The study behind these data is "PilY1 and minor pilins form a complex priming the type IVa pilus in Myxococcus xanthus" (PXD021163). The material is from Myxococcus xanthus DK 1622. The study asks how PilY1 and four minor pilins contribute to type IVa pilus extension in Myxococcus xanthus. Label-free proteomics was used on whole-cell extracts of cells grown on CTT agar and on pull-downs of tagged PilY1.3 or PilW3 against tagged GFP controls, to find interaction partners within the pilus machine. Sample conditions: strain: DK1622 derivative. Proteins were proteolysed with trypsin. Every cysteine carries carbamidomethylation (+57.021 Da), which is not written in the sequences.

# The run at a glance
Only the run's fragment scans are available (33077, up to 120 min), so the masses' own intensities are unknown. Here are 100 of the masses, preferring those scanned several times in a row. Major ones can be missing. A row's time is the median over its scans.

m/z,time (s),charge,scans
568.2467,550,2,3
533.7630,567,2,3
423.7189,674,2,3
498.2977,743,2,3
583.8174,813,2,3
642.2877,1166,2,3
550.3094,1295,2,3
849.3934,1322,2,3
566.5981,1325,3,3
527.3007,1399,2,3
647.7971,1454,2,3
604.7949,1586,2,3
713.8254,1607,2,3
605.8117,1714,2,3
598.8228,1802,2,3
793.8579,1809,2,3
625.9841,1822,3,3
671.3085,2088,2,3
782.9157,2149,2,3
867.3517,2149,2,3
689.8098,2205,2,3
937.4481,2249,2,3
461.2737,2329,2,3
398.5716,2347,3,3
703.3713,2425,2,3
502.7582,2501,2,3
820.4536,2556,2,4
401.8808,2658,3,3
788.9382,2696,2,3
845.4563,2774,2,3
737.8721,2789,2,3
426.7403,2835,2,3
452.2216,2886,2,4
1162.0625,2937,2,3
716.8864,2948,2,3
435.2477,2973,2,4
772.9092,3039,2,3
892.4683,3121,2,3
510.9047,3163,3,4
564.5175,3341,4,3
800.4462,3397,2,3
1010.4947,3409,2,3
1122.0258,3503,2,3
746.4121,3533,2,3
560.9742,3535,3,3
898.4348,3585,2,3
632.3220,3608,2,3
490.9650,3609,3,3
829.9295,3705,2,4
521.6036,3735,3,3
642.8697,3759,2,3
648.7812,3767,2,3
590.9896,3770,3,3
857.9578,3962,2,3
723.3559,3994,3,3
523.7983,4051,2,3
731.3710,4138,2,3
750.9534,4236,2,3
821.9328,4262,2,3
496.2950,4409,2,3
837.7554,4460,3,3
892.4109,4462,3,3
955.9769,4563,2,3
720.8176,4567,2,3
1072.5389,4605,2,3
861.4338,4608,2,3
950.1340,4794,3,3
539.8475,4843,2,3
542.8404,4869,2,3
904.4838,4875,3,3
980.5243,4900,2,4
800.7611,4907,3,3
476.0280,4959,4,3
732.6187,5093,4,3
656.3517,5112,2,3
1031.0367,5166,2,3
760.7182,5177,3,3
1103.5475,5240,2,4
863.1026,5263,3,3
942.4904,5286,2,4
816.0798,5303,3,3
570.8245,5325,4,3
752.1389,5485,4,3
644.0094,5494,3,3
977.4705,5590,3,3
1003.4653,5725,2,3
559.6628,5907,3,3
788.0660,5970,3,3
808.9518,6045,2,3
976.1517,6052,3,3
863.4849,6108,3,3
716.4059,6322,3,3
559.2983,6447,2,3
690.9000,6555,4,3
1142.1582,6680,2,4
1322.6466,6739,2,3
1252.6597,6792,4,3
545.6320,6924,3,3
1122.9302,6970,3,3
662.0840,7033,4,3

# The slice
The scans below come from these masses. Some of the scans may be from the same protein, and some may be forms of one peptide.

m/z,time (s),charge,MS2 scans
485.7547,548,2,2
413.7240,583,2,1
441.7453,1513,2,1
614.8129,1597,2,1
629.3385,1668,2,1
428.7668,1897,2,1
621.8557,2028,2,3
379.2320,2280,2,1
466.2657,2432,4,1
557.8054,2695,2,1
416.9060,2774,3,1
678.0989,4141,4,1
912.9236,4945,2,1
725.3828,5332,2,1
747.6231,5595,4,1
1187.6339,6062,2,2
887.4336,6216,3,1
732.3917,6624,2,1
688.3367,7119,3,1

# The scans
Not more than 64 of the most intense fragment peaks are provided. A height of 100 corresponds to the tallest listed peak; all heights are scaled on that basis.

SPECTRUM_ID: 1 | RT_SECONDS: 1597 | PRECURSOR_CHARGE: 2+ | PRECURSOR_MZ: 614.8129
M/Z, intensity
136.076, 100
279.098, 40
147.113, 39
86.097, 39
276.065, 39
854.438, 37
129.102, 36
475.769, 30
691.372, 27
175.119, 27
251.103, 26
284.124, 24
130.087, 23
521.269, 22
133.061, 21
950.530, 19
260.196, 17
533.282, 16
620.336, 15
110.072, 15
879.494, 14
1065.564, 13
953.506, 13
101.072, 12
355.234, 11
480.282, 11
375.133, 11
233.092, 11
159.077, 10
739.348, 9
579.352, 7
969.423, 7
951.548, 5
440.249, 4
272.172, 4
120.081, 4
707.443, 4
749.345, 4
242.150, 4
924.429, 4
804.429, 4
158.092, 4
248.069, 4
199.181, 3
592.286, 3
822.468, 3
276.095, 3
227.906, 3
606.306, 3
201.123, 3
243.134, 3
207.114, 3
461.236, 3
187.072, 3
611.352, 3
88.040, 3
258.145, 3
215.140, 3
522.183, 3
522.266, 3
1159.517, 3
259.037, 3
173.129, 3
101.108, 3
Sequences that fit:
1. YDAGDKVGYLK (confidence 99%)
Protein: UTP--glucose-1-phosphate uridylyltransferase (galU, Q1DCE1)
Annotated peaks: Imm-L/I 86.097, Imm-D 88.040, Imm-K 101.108, y1-H2O 129.102, y1-NH3 130.087, Imm-Y 136.076, y1 147.113, DA-CO internal 159.077, DA internal 187.072, a2 251.103, y2 260.196, b2 279.098, y8++ 440.249, y9++ 475.769, y4 480.282, b5 522.183, y10++ 533.282, y5 579.352, parent-NH3++ 606.306, y6 707.443, b7 749.345, y7 822.468, y8 879.494, y9 950.530, b9 969.423, y10 1065.564
Likely also present: DCVYAVGTTSR/2 at m/z 614.79, with y1 175.119, b2 276.065, b3 375.133, y5 521.269, y6 620.336, y7 691.372, y8 854.438, y9 953.506

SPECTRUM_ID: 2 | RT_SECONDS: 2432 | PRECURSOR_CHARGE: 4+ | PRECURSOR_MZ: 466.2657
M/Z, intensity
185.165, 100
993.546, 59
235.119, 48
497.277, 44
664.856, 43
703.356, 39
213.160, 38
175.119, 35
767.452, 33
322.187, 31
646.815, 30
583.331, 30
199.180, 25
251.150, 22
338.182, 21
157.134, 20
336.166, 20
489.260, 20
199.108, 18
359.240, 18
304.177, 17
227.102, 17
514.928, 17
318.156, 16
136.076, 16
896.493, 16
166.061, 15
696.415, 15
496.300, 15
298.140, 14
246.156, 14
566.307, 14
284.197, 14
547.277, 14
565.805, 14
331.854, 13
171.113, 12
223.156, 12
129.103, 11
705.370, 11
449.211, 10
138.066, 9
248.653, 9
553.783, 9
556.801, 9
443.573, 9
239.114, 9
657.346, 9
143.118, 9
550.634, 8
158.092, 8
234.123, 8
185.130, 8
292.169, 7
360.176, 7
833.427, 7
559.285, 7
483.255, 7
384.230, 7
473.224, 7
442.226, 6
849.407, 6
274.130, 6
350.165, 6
Sequences that fit:
1. LVALHPTHPEALSHLAR (confidence 99%)
Protein: Tetratricopeptide repeat protein (MXAN_5499, Q1D131)
Annotated peaks: VA-CO internal 143.118, AL-CO internal 157.134, y1-NH3 158.092, VA internal 171.113, y1 175.119, AL internal 185.130, a2 185.165, PT internal 199.108, b2 213.160, LH-CO internal 223.156, PE internal 227.102, HP internal 235.119, TH internal 239.114, y2 246.156, y4++ 248.653, LH internal 251.150, b3 284.197, y5++ 292.169, PEA internal 298.140, HPT-H2O internal 318.156, ALH internal 322.187, y9+++ 331.854, HPT internal 336.166, LSH internal 338.182, y3 359.240, y7++ 384.230, y12+++ 443.573, HPTH internal 473.224, y13+++ 489.260, y4 496.300, y9++ 497.277, y15+++ 550.634, y10-H2O++ 556.801, y10++ 565.805, y5-NH3 566.307, y5 583.331, y12++ 664.856, y6 696.415, y7 767.452, y8 896.493, y9 993.546

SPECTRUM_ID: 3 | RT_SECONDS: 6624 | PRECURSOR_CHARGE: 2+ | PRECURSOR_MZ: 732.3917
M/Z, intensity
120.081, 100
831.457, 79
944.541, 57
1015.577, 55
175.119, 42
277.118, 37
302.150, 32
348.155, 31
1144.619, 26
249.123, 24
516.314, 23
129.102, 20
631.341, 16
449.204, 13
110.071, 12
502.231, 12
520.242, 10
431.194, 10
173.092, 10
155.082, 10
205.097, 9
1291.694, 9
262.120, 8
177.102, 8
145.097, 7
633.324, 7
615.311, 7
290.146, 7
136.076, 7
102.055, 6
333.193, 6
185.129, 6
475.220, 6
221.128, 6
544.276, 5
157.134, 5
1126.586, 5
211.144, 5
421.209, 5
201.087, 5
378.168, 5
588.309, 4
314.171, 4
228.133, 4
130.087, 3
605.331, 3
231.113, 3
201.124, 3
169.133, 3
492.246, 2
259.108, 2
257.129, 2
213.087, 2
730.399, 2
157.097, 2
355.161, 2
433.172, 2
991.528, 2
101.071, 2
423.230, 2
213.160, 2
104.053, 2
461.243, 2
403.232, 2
Sequences that fit:
1. ATFEALVTDLIDR (confidence 99%)
Protein: Chaperone protein DnaK (dnaK, P95334)
Annotated peaks: Imm-E 102.055, Imm-F 120.081, a2 145.097, b2-H2O 155.082, AL-CO internal 157.134, b2 173.092, y1 175.119, AL internal 185.129, EA internal 201.087, VT internal 201.124, LV internal 213.160, TF-CO internal 221.128, TF-H2O internal 231.113, TF internal 249.123, FE-H2O internal 259.108, FE internal 277.118, y2 290.146, b3-H2O 302.150, EAL internal 314.171, FEA internal 348.155, TFE internal 378.168, y3 403.232, a4 421.209, b4-H2O 431.194, b4 449.204, FEAL internal 461.243, a5 492.246, b5-H2O 502.231, y4 516.314, b5 520.242, a6 605.331, b6-H2O 615.311, y5 631.341, b6 633.324, y7 831.457, y8 944.541, y9 1015.577, y10 1144.619, y11 1291.694

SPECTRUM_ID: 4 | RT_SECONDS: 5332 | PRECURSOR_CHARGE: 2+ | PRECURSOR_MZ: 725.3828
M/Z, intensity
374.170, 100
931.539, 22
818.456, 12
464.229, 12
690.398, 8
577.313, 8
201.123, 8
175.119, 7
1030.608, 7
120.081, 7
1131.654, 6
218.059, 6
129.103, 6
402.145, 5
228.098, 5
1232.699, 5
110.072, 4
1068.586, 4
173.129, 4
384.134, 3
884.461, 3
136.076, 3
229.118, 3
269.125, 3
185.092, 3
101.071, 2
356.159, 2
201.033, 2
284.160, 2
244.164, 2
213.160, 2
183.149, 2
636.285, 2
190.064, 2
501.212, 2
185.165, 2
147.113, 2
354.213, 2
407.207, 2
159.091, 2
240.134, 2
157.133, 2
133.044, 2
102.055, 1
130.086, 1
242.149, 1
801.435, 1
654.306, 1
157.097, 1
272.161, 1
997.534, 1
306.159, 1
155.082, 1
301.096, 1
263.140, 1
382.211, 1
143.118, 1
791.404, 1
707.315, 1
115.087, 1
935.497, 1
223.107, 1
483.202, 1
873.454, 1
Sequences that fit:
1. GCTTVLQLIGTMR (confidence 99%)
Protein: NAD(P)-binding domain-containing protein (MXAN_7254, Q1CW56)
Annotated peaks: Imm-Q 101.071, Imm-C(cam) 133.044, y1 175.119, a2 190.064, b2 218.059, IGT internal 272.161, b3-H2O 301.096, y2 306.159, b4-H2O 402.145, y3 407.207, y4 464.229, b5-H2O 501.212, y5 577.313, y6 690.398, y7-NH3 801.435, y7 818.456, b8 873.454, y8 931.539, y9 1030.608, y10 1131.654, y11 1232.699

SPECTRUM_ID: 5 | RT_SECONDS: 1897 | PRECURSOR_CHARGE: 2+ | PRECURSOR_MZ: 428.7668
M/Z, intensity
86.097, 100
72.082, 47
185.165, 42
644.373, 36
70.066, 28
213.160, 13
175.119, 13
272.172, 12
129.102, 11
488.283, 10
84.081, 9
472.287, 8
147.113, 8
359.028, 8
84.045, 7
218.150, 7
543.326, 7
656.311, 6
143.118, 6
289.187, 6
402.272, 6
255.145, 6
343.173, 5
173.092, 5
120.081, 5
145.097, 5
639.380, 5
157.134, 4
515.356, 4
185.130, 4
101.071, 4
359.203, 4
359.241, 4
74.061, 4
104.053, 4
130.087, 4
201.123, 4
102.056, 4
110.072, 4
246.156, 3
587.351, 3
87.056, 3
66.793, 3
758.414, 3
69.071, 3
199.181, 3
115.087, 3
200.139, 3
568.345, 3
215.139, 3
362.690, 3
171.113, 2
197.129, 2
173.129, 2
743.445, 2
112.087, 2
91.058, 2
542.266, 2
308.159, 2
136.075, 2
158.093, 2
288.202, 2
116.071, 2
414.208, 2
Sequences that fit:
1. LVTALSPR (confidence 99%)
Protein: Tetratricopeptide repeat protein (MXAN_5499, Q1D131)
Annotated peaks: Imm-P 70.066, Imm-V 72.082, Imm-T 74.061, Imm-L/I 86.097, Imm-R-NH3 112.087, TA-CO internal 145.097, AL-CO internal 157.134, y1-NH3 158.093, TA internal 173.092, VT-CO internal 173.129, y1 175.119, AL internal 185.130, a2 185.165, VT internal 201.123, b2 213.160, y2-NH3 255.145, y2 272.172, y3 359.203, y4 472.287, y5 543.326, y6 644.373, y7 743.445

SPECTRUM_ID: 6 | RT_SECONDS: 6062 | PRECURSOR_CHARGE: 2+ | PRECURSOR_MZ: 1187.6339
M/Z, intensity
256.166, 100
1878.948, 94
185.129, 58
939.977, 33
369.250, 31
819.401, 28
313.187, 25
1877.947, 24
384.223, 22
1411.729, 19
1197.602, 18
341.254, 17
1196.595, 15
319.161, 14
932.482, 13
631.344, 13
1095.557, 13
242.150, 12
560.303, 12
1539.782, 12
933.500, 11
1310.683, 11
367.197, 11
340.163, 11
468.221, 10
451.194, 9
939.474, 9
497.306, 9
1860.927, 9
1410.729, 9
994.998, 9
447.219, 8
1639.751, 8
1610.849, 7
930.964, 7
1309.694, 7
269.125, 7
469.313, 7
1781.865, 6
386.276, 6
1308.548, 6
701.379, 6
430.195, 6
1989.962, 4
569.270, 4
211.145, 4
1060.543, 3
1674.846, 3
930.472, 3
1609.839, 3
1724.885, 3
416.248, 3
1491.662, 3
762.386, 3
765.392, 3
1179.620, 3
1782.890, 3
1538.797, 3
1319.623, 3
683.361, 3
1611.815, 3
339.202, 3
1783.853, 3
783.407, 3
Sequences that fit:
1. ALALQPGNAQTLTYLGMALQGDK (confidence 90%)
Protein: Tetratricopeptide repeat protein (MXAN_5499, Q1D131)
Annotated peaks: b2 185.129, LQ internal 242.150, b3 256.166, PGN internal 269.125, ALQ internal 313.187, y3 319.161, LQP internal 339.202, PGNA internal 340.163, a4 341.254, b4 369.250, y4-NH3 430.195, y4 447.219, PGNAQ internal 468.221, a5 469.313, b5 497.306, y5 560.303, PGNAQT internal 569.270, y6 631.344, y7 762.386, y8 819.401, y18-H2O++ 930.472, y18-NH3++ 930.964, y9 932.482, y18++ 939.474, y19-NH3++ 994.998, y10 1095.557, y11 1196.595, y11 isotope 1197.602, y12 1309.694, y13 1410.729, y14 1538.797, y15 1609.839, y18-NH3 1860.927, y18 1877.947

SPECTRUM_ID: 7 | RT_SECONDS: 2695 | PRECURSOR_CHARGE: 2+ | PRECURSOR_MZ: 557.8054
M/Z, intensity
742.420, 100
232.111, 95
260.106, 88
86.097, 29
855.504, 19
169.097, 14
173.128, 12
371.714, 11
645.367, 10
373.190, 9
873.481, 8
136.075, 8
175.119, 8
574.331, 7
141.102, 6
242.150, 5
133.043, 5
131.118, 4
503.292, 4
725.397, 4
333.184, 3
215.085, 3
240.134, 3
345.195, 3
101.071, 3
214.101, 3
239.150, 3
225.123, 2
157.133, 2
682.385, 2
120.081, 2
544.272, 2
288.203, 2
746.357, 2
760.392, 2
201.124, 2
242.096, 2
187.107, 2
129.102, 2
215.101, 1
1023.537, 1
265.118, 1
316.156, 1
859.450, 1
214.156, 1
Sequences that fit:
1. CVIPAAGLGTR (confidence 99%)
Protein: UTP--glucose-1-phosphate uridylyltransferase (galU, Q1DCE1)
Annotated peaks: Imm-L/I 86.097, a1 133.043, PA-CO internal 141.102, PA internal 169.097, y1 175.119, a2 232.111, PAA internal 240.134, b2-H2O 242.096, AGL internal 242.150, b2 260.106, y3 333.184, a3 345.195, y8++ 371.714, b3 373.190, y5 503.292, y6 574.331, y7 645.367, y8-NH3 725.397, y8 742.420, y9 855.504

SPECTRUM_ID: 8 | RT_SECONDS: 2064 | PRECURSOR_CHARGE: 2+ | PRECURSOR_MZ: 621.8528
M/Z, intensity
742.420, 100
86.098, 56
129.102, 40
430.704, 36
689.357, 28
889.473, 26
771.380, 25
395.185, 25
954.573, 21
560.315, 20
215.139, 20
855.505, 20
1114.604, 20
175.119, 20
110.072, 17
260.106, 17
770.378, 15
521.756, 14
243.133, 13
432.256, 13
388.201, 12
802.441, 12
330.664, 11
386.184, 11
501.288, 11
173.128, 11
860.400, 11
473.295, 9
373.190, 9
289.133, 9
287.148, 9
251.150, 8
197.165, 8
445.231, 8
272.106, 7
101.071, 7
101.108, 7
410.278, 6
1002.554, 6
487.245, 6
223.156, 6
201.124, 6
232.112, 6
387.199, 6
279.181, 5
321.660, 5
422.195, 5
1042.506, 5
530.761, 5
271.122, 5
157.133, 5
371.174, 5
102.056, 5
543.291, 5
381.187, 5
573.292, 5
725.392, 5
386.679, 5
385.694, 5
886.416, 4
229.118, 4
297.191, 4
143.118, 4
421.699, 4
Against scan 7, this peptide measures about 128.09 Da heavier. Recurring here: that scan's y1, y8 and y9. Moved by the same mass: scan 7's b2 to 388.201 (b3 here), b3 to 501.288 (b4 here).
Sequences that fit:
1. KCVIPAAGLGTR (confidence 90%)
Protein: UTP--glucose-1-phosphate uridylyltransferase (galU, Q1DCE1)
Annotated peaks: Imm-L/I 86.098, a1 101.108, y1 175.119, b2-H2O 271.122, b2-NH3 272.106, b2 289.133, b3-NH3 371.174, CVI internal 373.190, b3 388.201, b4 501.288, y8-NH3 725.392, y8 742.420, y9 855.505, y10 954.573, y11 1114.604
Likely also present: HLGHQSEALSIEQGSLR/3 at m/z 621.32, with b2 251.150, y4 432.256, b4 445.231, y5 560.315, b5 573.292, y6 689.357, y7 802.441, b8 860.400, y8 889.473, y9 1002.554

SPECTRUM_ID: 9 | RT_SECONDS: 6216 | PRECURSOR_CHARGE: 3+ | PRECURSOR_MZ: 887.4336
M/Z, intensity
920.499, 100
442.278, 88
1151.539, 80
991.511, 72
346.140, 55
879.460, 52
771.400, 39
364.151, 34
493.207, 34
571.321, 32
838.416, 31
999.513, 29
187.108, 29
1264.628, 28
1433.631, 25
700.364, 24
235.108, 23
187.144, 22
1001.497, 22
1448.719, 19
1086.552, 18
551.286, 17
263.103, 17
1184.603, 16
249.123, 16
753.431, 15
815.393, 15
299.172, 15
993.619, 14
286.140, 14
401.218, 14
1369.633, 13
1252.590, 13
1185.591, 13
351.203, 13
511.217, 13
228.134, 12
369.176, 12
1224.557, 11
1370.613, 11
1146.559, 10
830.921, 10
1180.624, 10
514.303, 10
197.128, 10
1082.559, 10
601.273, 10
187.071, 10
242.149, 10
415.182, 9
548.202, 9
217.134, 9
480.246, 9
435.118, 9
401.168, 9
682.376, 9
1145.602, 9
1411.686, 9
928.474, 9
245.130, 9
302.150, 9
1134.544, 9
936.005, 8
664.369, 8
Sequences that fit:
1. SVIGDEPFGVLLGDDM[Oxidation]IDAEEPGIR (confidence 90%)
Protein: UTP--glucose-1-phosphate uridylyltransferase (galU, Q1DCE1)
Annotated peaks: b2 187.108, IGD internal 286.140, PFG internal 302.150, LGDD internal 401.168, PFGV internal 401.218, IGDE internal 415.182, GDDM[Oxidation] internal 435.118, y4 442.278, PFGVL internal 514.303, y5 571.321, y6 700.364, y7 771.400, y9 999.513, b10 1001.497, y10 1146.559, y13-CH4SO 1369.633, y13 1433.631

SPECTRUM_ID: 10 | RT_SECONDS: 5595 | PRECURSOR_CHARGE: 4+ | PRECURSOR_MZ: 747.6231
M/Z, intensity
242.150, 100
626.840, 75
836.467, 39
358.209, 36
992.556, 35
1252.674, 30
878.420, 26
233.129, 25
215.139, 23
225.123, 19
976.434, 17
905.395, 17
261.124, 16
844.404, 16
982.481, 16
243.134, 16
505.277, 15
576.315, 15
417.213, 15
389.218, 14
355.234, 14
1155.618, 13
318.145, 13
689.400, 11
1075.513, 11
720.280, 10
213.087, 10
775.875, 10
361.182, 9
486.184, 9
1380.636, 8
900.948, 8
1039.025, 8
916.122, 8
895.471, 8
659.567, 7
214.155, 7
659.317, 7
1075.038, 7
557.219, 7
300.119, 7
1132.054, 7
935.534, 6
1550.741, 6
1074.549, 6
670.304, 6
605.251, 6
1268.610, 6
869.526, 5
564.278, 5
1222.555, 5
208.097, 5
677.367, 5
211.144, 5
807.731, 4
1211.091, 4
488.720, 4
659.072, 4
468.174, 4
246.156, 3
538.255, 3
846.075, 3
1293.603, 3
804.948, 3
Sequences that fit:
1. LQLPDSADAIYLHGISAFVAGKDEDADR (confidence 99%)
Protein: Tetratricopeptide repeat protein (MXAN_5499, Q1D131)
Annotated peaks: LP internal 211.144, PD internal 213.087, a2 214.155, b2-NH3 225.123, b2 242.150, PDS internal 300.119, b3 355.234, y3 361.182, AFVA internal 389.218, PDSAD internal 486.184, y9++ 488.720, y10++ 538.255, PDSADA internal 557.219, y5 605.251, y25++++ 659.072, y25++++ isotope 659.317, y25++++ 2nd isotope 659.567, y6 720.280, y15++ 775.875, y23+++ 807.731, y16++ 844.404, y24+++ 846.075, y25+++ 878.420, y17++ 900.948, y8 905.395, y26+++ 916.122, y9 976.434, y18++ 982.481, y19++ 1039.025, y20++ 1074.549, y10 1075.513, y21++ 1132.054, y23++ 1211.091, y11 1222.555, y24++ 1268.610, y12 1293.603, y13 1380.636, y15 1550.741
Likely also present: IEPYGVFLAFPGGK/2 at m/z 747.90, with b2 243.134, y4 358.209, y5 505.277, y6 576.315, y7 689.400, y8 836.467, y9 935.534, y10 992.556, y11 1155.618, y12 1252.674

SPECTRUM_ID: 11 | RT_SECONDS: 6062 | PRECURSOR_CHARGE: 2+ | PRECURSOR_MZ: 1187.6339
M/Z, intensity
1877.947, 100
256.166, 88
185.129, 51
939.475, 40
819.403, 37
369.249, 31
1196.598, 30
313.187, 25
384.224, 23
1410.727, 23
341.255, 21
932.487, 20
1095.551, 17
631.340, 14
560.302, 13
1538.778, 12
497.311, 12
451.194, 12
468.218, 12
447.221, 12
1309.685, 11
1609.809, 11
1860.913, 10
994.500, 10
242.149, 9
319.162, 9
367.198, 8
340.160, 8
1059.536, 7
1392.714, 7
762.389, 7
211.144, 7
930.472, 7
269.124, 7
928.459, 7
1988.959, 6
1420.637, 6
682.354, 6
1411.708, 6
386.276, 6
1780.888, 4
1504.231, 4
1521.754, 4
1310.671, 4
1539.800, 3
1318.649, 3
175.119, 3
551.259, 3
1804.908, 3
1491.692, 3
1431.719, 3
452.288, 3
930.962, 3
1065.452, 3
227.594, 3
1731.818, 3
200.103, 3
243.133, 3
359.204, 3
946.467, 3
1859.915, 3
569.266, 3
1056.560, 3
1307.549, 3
Same precursor as scan 6 and at about the same time. The peaks in common include scan 6's y9, y10, y11, y12, y13, y14, y18 and y18++.
Sequences that fit:
1. ALALQPGNAQTLTYLGMALQGDK (confidence 90%)
Protein: Tetratricopeptide repeat protein (MXAN_5499, Q1D131)
Annotated peaks: b2 185.129, AQ internal 200.103, LQ internal 242.149, b3 256.166, PGN internal 269.124, ALQ internal 313.187, y3 319.162, PGNA internal 340.160, a4 341.255, b4 369.249, y4 447.221, PGNAQ internal 468.218, b5 497.311, y5 560.302, PGNAQT internal 569.266, y6 631.340, y7 762.389, y8 819.403, y18-H2O++ 930.472, y18-NH3++ 930.962, y9 932.487, y18++ 939.475, y19-H2O++ 994.500, y10 1095.551, y11 1196.598, y12 1309.685, y13-H2O 1392.714, y13 1410.727, y14-NH3 1521.754, y14 1538.778, y17 1780.888, y18-NH3 1860.913, y18 1877.947, y19-NH3 1988.959

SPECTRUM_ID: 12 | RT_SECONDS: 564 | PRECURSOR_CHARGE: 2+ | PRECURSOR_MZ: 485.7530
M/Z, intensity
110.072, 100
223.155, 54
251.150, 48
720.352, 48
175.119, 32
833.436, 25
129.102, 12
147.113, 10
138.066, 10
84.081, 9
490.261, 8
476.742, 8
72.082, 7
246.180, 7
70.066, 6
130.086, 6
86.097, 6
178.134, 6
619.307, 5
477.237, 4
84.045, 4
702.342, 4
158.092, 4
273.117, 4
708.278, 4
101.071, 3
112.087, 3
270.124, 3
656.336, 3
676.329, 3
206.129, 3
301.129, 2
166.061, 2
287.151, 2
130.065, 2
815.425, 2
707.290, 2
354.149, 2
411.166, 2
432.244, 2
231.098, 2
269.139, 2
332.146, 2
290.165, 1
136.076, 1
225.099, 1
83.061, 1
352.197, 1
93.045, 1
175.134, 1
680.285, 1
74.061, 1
Sequences that fit:
1. HLTETVDR (confidence 99%)
Protein: Chaperone protein DnaK (dnaK, P95334)
Annotated peaks: Imm-V 72.082, Imm-T 74.061, Imm-E-H2O 84.045, Imm-L/I 86.097, Imm-H 110.072, Imm-R-NH3 112.087, y1-NH3 158.092, y1 175.119, a2 223.155, TE internal 231.098, b2 251.150, y2-NH3 273.117, TET internal 332.146, b3 352.197, parent-H2O++ 476.742, parent-NH3++ 477.237, y4 490.261, y5 619.307, y6-H2O 702.342, y6 720.352, y7-H2O 815.425, y7 833.436

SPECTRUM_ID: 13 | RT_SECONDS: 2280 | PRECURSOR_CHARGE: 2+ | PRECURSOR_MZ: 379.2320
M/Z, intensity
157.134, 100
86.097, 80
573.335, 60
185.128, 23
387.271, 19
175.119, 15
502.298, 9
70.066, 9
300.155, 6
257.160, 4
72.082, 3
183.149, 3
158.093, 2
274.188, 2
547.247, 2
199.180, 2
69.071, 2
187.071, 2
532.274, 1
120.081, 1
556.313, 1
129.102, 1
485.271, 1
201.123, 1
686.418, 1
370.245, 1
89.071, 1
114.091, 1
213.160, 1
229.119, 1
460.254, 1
Sequences that fit:
1. AIADLVR (confidence 99%)
Protein: UTP--glucose-1-phosphate uridylyltransferase (galU, Q1DCE1)
Annotated peaks: Imm-V 72.082, Imm-L/I 86.097, a2 157.134, y1-NH3 158.093, y1 175.119, b2 185.128, AD internal 187.071, DL-CO internal 201.123, LV internal 213.160, DL internal 229.119, y2-NH3 257.160, y2 274.188, IAD internal 300.155, y3-NH3 370.245, y3 387.271, y4-NH3 485.271, y4 502.298, y5-NH3 556.313, y5 573.335, y6 686.418

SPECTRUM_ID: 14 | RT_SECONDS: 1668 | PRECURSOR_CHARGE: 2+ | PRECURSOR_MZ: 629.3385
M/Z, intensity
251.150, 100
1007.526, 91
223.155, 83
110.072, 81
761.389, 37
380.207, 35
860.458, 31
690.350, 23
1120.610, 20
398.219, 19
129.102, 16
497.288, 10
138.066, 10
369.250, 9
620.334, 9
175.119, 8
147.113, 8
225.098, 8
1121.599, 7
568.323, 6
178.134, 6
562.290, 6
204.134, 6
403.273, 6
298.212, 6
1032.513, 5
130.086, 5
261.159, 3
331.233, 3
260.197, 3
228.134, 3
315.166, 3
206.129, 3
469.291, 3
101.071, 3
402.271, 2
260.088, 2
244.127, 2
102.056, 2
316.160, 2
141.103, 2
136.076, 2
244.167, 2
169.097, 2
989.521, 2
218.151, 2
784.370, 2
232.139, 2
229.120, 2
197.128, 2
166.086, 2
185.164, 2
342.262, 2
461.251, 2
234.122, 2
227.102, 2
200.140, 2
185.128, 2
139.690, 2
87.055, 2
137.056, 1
Sequences that fit:
1. HLFVAGATGATGR (confidence 99%)
Protein: NAD(P)-binding domain-containing protein (MXAN_7254, Q1CW56)
Annotated peaks: Imm-H 110.072, y1 175.119, a2 223.155, VAG internal 228.134, y2 232.139, b2 251.150, LF internal 261.159, y3-NH3 316.160, b3-H2O 380.207, b3 398.219, a4 469.291, b4 497.288, y6 562.290, b5 568.323, parent-H2O++ 620.334, y8 690.350, y9 761.389, y10 860.458, y11-H2O 989.521, y11 1007.526, y12 1120.610

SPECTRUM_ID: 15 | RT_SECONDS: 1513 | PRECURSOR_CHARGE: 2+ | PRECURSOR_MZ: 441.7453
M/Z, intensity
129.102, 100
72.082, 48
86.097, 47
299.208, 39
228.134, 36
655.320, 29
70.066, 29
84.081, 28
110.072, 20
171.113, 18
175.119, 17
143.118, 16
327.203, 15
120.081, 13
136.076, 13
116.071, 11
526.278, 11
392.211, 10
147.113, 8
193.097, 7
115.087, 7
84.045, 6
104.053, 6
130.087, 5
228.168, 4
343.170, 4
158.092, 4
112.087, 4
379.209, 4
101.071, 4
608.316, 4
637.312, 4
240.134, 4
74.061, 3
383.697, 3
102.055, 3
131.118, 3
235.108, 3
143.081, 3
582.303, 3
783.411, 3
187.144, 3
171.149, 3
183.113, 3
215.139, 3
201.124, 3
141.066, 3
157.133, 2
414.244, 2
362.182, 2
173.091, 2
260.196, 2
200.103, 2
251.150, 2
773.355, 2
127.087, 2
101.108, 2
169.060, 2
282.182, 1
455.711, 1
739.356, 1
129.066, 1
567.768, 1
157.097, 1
Sequences that fit:
1. VKEFFGR (confidence 99%)
Protein: Chaperone protein DnaK (dnaK, P95334)
Annotated peaks: Imm-V 72.082, Imm-E-H2O 84.045, Imm-K-NH3 84.081, Imm-K 101.108, Imm-E 102.055, Imm-R-NH3 112.087, Imm-F 120.081, y1-NH3 158.092, y1 175.119, b2 228.168, y3-NH3 362.182, y3 379.209, y6-NH3++ 383.697, y6++ 392.211, y4 526.278, y5-H2O 637.312, y5 655.320, y6 783.411

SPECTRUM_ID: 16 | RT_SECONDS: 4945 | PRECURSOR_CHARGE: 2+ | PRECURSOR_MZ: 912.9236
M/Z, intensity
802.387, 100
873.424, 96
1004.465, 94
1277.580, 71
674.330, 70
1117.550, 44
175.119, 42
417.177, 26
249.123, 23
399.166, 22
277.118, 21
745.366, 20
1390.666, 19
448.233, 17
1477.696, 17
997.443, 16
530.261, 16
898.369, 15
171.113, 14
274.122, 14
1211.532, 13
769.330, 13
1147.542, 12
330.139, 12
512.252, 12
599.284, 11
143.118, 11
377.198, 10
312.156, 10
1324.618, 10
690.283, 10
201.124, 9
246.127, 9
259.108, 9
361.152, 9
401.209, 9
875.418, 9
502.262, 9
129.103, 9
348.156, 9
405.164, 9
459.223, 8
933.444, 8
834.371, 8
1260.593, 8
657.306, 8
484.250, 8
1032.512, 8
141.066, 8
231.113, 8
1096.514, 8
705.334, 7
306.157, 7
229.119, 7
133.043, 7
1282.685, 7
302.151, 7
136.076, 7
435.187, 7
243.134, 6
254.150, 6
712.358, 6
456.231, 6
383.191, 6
Sequences that fit:
1. EFASLCLMAGAPEAAMR (confidence 99%)
Protein: Tetratricopeptide repeat protein (MXAN_5499, Q1D131)
Annotated peaks: Imm-C(cam) 133.043, y1 175.119, SL internal 201.124, LC-CO internal 246.127, a2 249.123, b2-H2O 259.108, LC internal 274.122, b2 277.118, y2 306.157, b3 348.156, SLC internal 361.152, y3 377.198, CLM internal 405.164, b4-H2O 417.177, b4 435.187, y4 448.233, b5-H2O 530.261, y6-NH3 657.306, y6 674.330, y7 745.366, y8 802.387, y9 873.424, y10 1004.465, y11 1117.550, y12 1277.580, y13 1390.666, y14 1477.696
Likely also present: GLETTLDVVEGM[Oxidation]QFDR/2 at m/z 913.44, with b2 171.113, y6 769.330, y7 898.369, y8 997.443, y9 1096.514, y10 1211.532, y11 1324.618

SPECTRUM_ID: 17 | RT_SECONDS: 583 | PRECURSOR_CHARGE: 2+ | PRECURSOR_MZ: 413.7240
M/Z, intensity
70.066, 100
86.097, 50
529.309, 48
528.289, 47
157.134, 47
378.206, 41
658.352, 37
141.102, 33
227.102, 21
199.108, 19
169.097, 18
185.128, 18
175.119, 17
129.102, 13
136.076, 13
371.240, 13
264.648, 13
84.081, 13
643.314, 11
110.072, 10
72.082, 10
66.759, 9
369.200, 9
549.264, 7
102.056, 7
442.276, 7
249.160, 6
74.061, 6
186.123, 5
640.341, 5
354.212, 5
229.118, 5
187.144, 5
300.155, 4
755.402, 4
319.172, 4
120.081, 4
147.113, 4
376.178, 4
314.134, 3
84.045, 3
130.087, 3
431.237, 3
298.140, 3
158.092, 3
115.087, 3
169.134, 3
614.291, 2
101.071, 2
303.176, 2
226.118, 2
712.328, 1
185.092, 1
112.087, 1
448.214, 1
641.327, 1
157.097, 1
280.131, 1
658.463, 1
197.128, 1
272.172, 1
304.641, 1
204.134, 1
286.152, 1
Sequences that fit:
1. APESAPVR (confidence 99%)
Protein: Tetratricopeptide repeat protein (MXAN_5499, Q1D131)
Annotated peaks: Imm-P 70.066, Imm-V 72.082, Imm-E-H2O 84.045, Imm-E 102.056, Imm-R-NH3 112.087, a2 141.102, y1-NH3 158.092, b2 169.097, PV-CO internal 169.134, y1 175.119, PV internal 197.128, PE-CO internal 199.108, PE internal 227.102, b3-H2O 280.131, b3 298.140, PES internal 314.134, y3-NH3 354.212, y7-H2O++ 369.200, y3 371.240, y7++ 378.206, y4 442.276, y5 529.309, y6-H2O 640.341, y6-NH3 641.327, y6 658.352, y7 755.402
Likely also present: LYTESGR/2 at m/z 413.21, with y3 319.172, y4 448.214, y5 549.264, y6 712.328

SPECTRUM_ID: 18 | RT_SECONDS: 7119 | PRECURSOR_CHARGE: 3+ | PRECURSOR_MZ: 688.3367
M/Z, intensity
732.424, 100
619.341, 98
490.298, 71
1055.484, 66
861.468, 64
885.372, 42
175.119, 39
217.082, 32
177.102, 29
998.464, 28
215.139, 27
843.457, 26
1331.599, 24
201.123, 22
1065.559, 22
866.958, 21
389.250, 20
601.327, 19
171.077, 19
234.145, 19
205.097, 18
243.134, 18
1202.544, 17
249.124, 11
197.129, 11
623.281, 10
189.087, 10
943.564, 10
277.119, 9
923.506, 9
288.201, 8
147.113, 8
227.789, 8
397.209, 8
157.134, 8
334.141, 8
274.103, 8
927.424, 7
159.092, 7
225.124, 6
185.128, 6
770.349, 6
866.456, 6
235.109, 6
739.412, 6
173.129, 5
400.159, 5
Sequences that fit:
1. GAIEDHFDIGFELETTLR (confidence 90%)
Protein: UTP--glucose-1-phosphate uridylyltransferase (galU, Q1DCE1)
Annotated peaks: AI-CO internal 157.134, y1 175.119, GF-CO internal 177.102, AI internal 185.128, TL-H2O internal 197.129, GF internal 205.097, TL internal 215.139, IE-H2O internal 225.124, IE internal 243.134, FE-CO internal 249.124, FE internal 277.119, y2 288.201, GFE internal 334.141, y3 389.250, DHF internal 400.159, y4 490.298, y5-H2O 601.327, y5 619.341, b6 623.281, y6 732.424, b7 770.349, y7-H2O 843.457, y7 861.468, b8 885.372, b9 998.464, b10 1055.484, y9 1065.559, b11 1202.544, b12 1331.599

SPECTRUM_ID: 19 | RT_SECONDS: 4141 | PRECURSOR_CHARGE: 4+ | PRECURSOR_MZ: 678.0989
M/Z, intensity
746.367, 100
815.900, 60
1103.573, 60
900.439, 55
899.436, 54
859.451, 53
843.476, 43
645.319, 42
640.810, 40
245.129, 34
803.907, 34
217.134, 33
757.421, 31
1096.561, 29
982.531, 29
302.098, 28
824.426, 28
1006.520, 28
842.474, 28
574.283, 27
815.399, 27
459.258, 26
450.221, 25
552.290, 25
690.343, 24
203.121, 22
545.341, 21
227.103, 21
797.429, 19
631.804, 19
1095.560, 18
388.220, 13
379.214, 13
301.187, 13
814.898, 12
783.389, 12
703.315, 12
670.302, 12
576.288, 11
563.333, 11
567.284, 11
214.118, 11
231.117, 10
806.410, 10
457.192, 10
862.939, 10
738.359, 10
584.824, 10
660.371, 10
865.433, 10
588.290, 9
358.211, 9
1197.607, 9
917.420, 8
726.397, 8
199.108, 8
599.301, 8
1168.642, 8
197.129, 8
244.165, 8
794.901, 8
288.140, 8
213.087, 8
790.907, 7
Sequences that fit:
1. AKHELSSAPETEVNLPFITADASGPK (confidence 99%)
Protein: Chaperone protein DnaK (dnaK, P95334)
Annotated peaks: PE-CO internal 199.108, VN internal 214.118, PF-CO internal 217.134, PE internal 227.103, y2 244.165, PF internal 245.129, y3 301.187, LPF internal 358.211, y4 388.220, PETE internal 457.192, y5 459.258, y11++ 552.290, b11-H2O++ 567.284, y6 574.283, b11++ 576.288, b12-H2O++ 631.804, b12++ 640.810, y7 645.319, PETEVN internal 670.302, b13++ 690.343, b14-H2O++ 738.359, y8 746.367, b15-H2O++ 794.901, b15++ 803.907, b8-H2O 806.410, b8 824.426, y9 859.451, y10 1006.520, y11 1103.573
Likely also present: IVNHVYAWGSGGTVHFPQPDGTLVR/4 at m/z 677.60, with y5 545.341, b5 563.333, y6 660.371, b6 726.397, y7 757.421, b7 797.429, y9 982.531

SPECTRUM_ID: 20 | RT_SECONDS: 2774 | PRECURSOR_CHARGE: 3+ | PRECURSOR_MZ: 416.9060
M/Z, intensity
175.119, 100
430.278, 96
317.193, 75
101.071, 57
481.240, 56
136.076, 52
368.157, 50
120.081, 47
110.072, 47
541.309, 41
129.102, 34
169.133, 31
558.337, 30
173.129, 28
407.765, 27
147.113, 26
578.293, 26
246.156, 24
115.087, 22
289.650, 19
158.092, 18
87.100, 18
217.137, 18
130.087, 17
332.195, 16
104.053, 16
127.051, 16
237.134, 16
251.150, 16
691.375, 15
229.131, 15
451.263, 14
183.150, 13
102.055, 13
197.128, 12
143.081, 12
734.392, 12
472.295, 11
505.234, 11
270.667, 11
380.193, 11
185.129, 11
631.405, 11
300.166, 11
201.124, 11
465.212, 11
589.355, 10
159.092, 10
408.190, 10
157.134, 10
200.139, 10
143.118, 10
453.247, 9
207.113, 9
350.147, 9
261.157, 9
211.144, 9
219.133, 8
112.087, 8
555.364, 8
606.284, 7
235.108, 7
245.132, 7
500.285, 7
Sequences that fit:
1. TEHLPLQLAAR (confidence 99%)
Protein: Tetratricopeptide repeat protein (MXAN_5499, Q1D131)
Annotated peaks: Imm-Q 101.071, Imm-E 102.055, Imm-H 110.072, Imm-R-NH3 112.087, AA-CO internal 115.087, AA internal 143.081, LA-CO internal 157.134, y1-NH3 158.092, y1 175.119, LP-CO internal 183.150, LA internal 185.129, LP internal 211.144, y2-NH3 229.131, y2 246.156, HL internal 251.150, b5++ 289.650, y3-NH3 300.166, y3 317.193, b3-H2O 350.147, b3 368.157, EHL internal 380.193, y4 430.278, a4 453.247, b4 481.240, y5-NH3 541.309, y5 558.337, b5 578.293, b6 691.375

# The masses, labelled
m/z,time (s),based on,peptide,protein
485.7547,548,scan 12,HLTETVDR,dnaK
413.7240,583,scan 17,APESAPVR,Tetratricopeptide repeat protein (Q1D131)
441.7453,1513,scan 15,VKEFFGR,dnaK
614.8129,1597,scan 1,YDAGDKVGYLK,galU
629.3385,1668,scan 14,HLFVAGATGATGR,NAD(P)-binding domain-containing protein (Q1CW56)
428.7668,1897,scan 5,LVTALSPR,Tetratricopeptide repeat protein (Q1D131)
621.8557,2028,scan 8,KCVIPAAGLGTR,galU
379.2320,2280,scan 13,AIADLVR,galU
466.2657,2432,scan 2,LVALHPTHPEALSHLAR,Tetratricopeptide repeat protein (Q1D131)
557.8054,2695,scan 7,CVIPAAGLGTR,galU
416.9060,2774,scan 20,TEHLPLQLAAR,Tetratricopeptide repeat protein (Q1D131)
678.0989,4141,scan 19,AKHELSSAPETEVNLPFITADASGPK,dnaK
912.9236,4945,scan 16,EFASLCLMAGAPEAAMR,Tetratricopeptide repeat protein (Q1D131)
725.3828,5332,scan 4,GCTTVLQLIGTMR,NAD(P)-binding domain-containing protein (Q1CW56)
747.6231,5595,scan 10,LQLPDSADAIYLHGISAFVAGKDEDADR,Tetratricopeptide repeat protein (Q1D131)
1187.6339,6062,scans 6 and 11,ALALQPGNAQTLTYLGMALQGDK,Tetratricopeptide repeat protein (Q1D131)
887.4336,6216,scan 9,SVIGDEPFGVLLGDDM[Oxidation]IDAEEPGIR,galU
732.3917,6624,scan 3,ATFEALVTDLIDR,dnaK
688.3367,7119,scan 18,GAIEDHFDIGFELETTLR,galU

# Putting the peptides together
- Scans 1, 7, 8, 9, 13 and 18: 6 peptides of UTP--glucose-1-phosphate uridylyltransferase (galU, Q1DCE1). These scans cover residues 14-25, 70-87, 100-106, 127-151 and 261-271 of its 300 residues.
- Scans 2, 5, 6, 10, 11, 16, 17 and 20: 7 peptides of Tetratricopeptide repeat protein (MXAN_5499, Q1D131). These scans cover residues 63-79, 130-152, 170-180, 211-227, 234-261, 270-277 and 383-390 of its 390 residues.
- Scans 3, 12, 15 and 19: 4 peptides of Chaperone protein DnaK (dnaK, P95334). These scans cover residues 268-314 and 352-358 of its 607 residues.
- Scans 4 and 14: 2 peptides of NAD(P)-binding domain-containing protein (MXAN_7254, Q1CW56). These scans cover residues 7-19 and 70-82 of its 218 residues.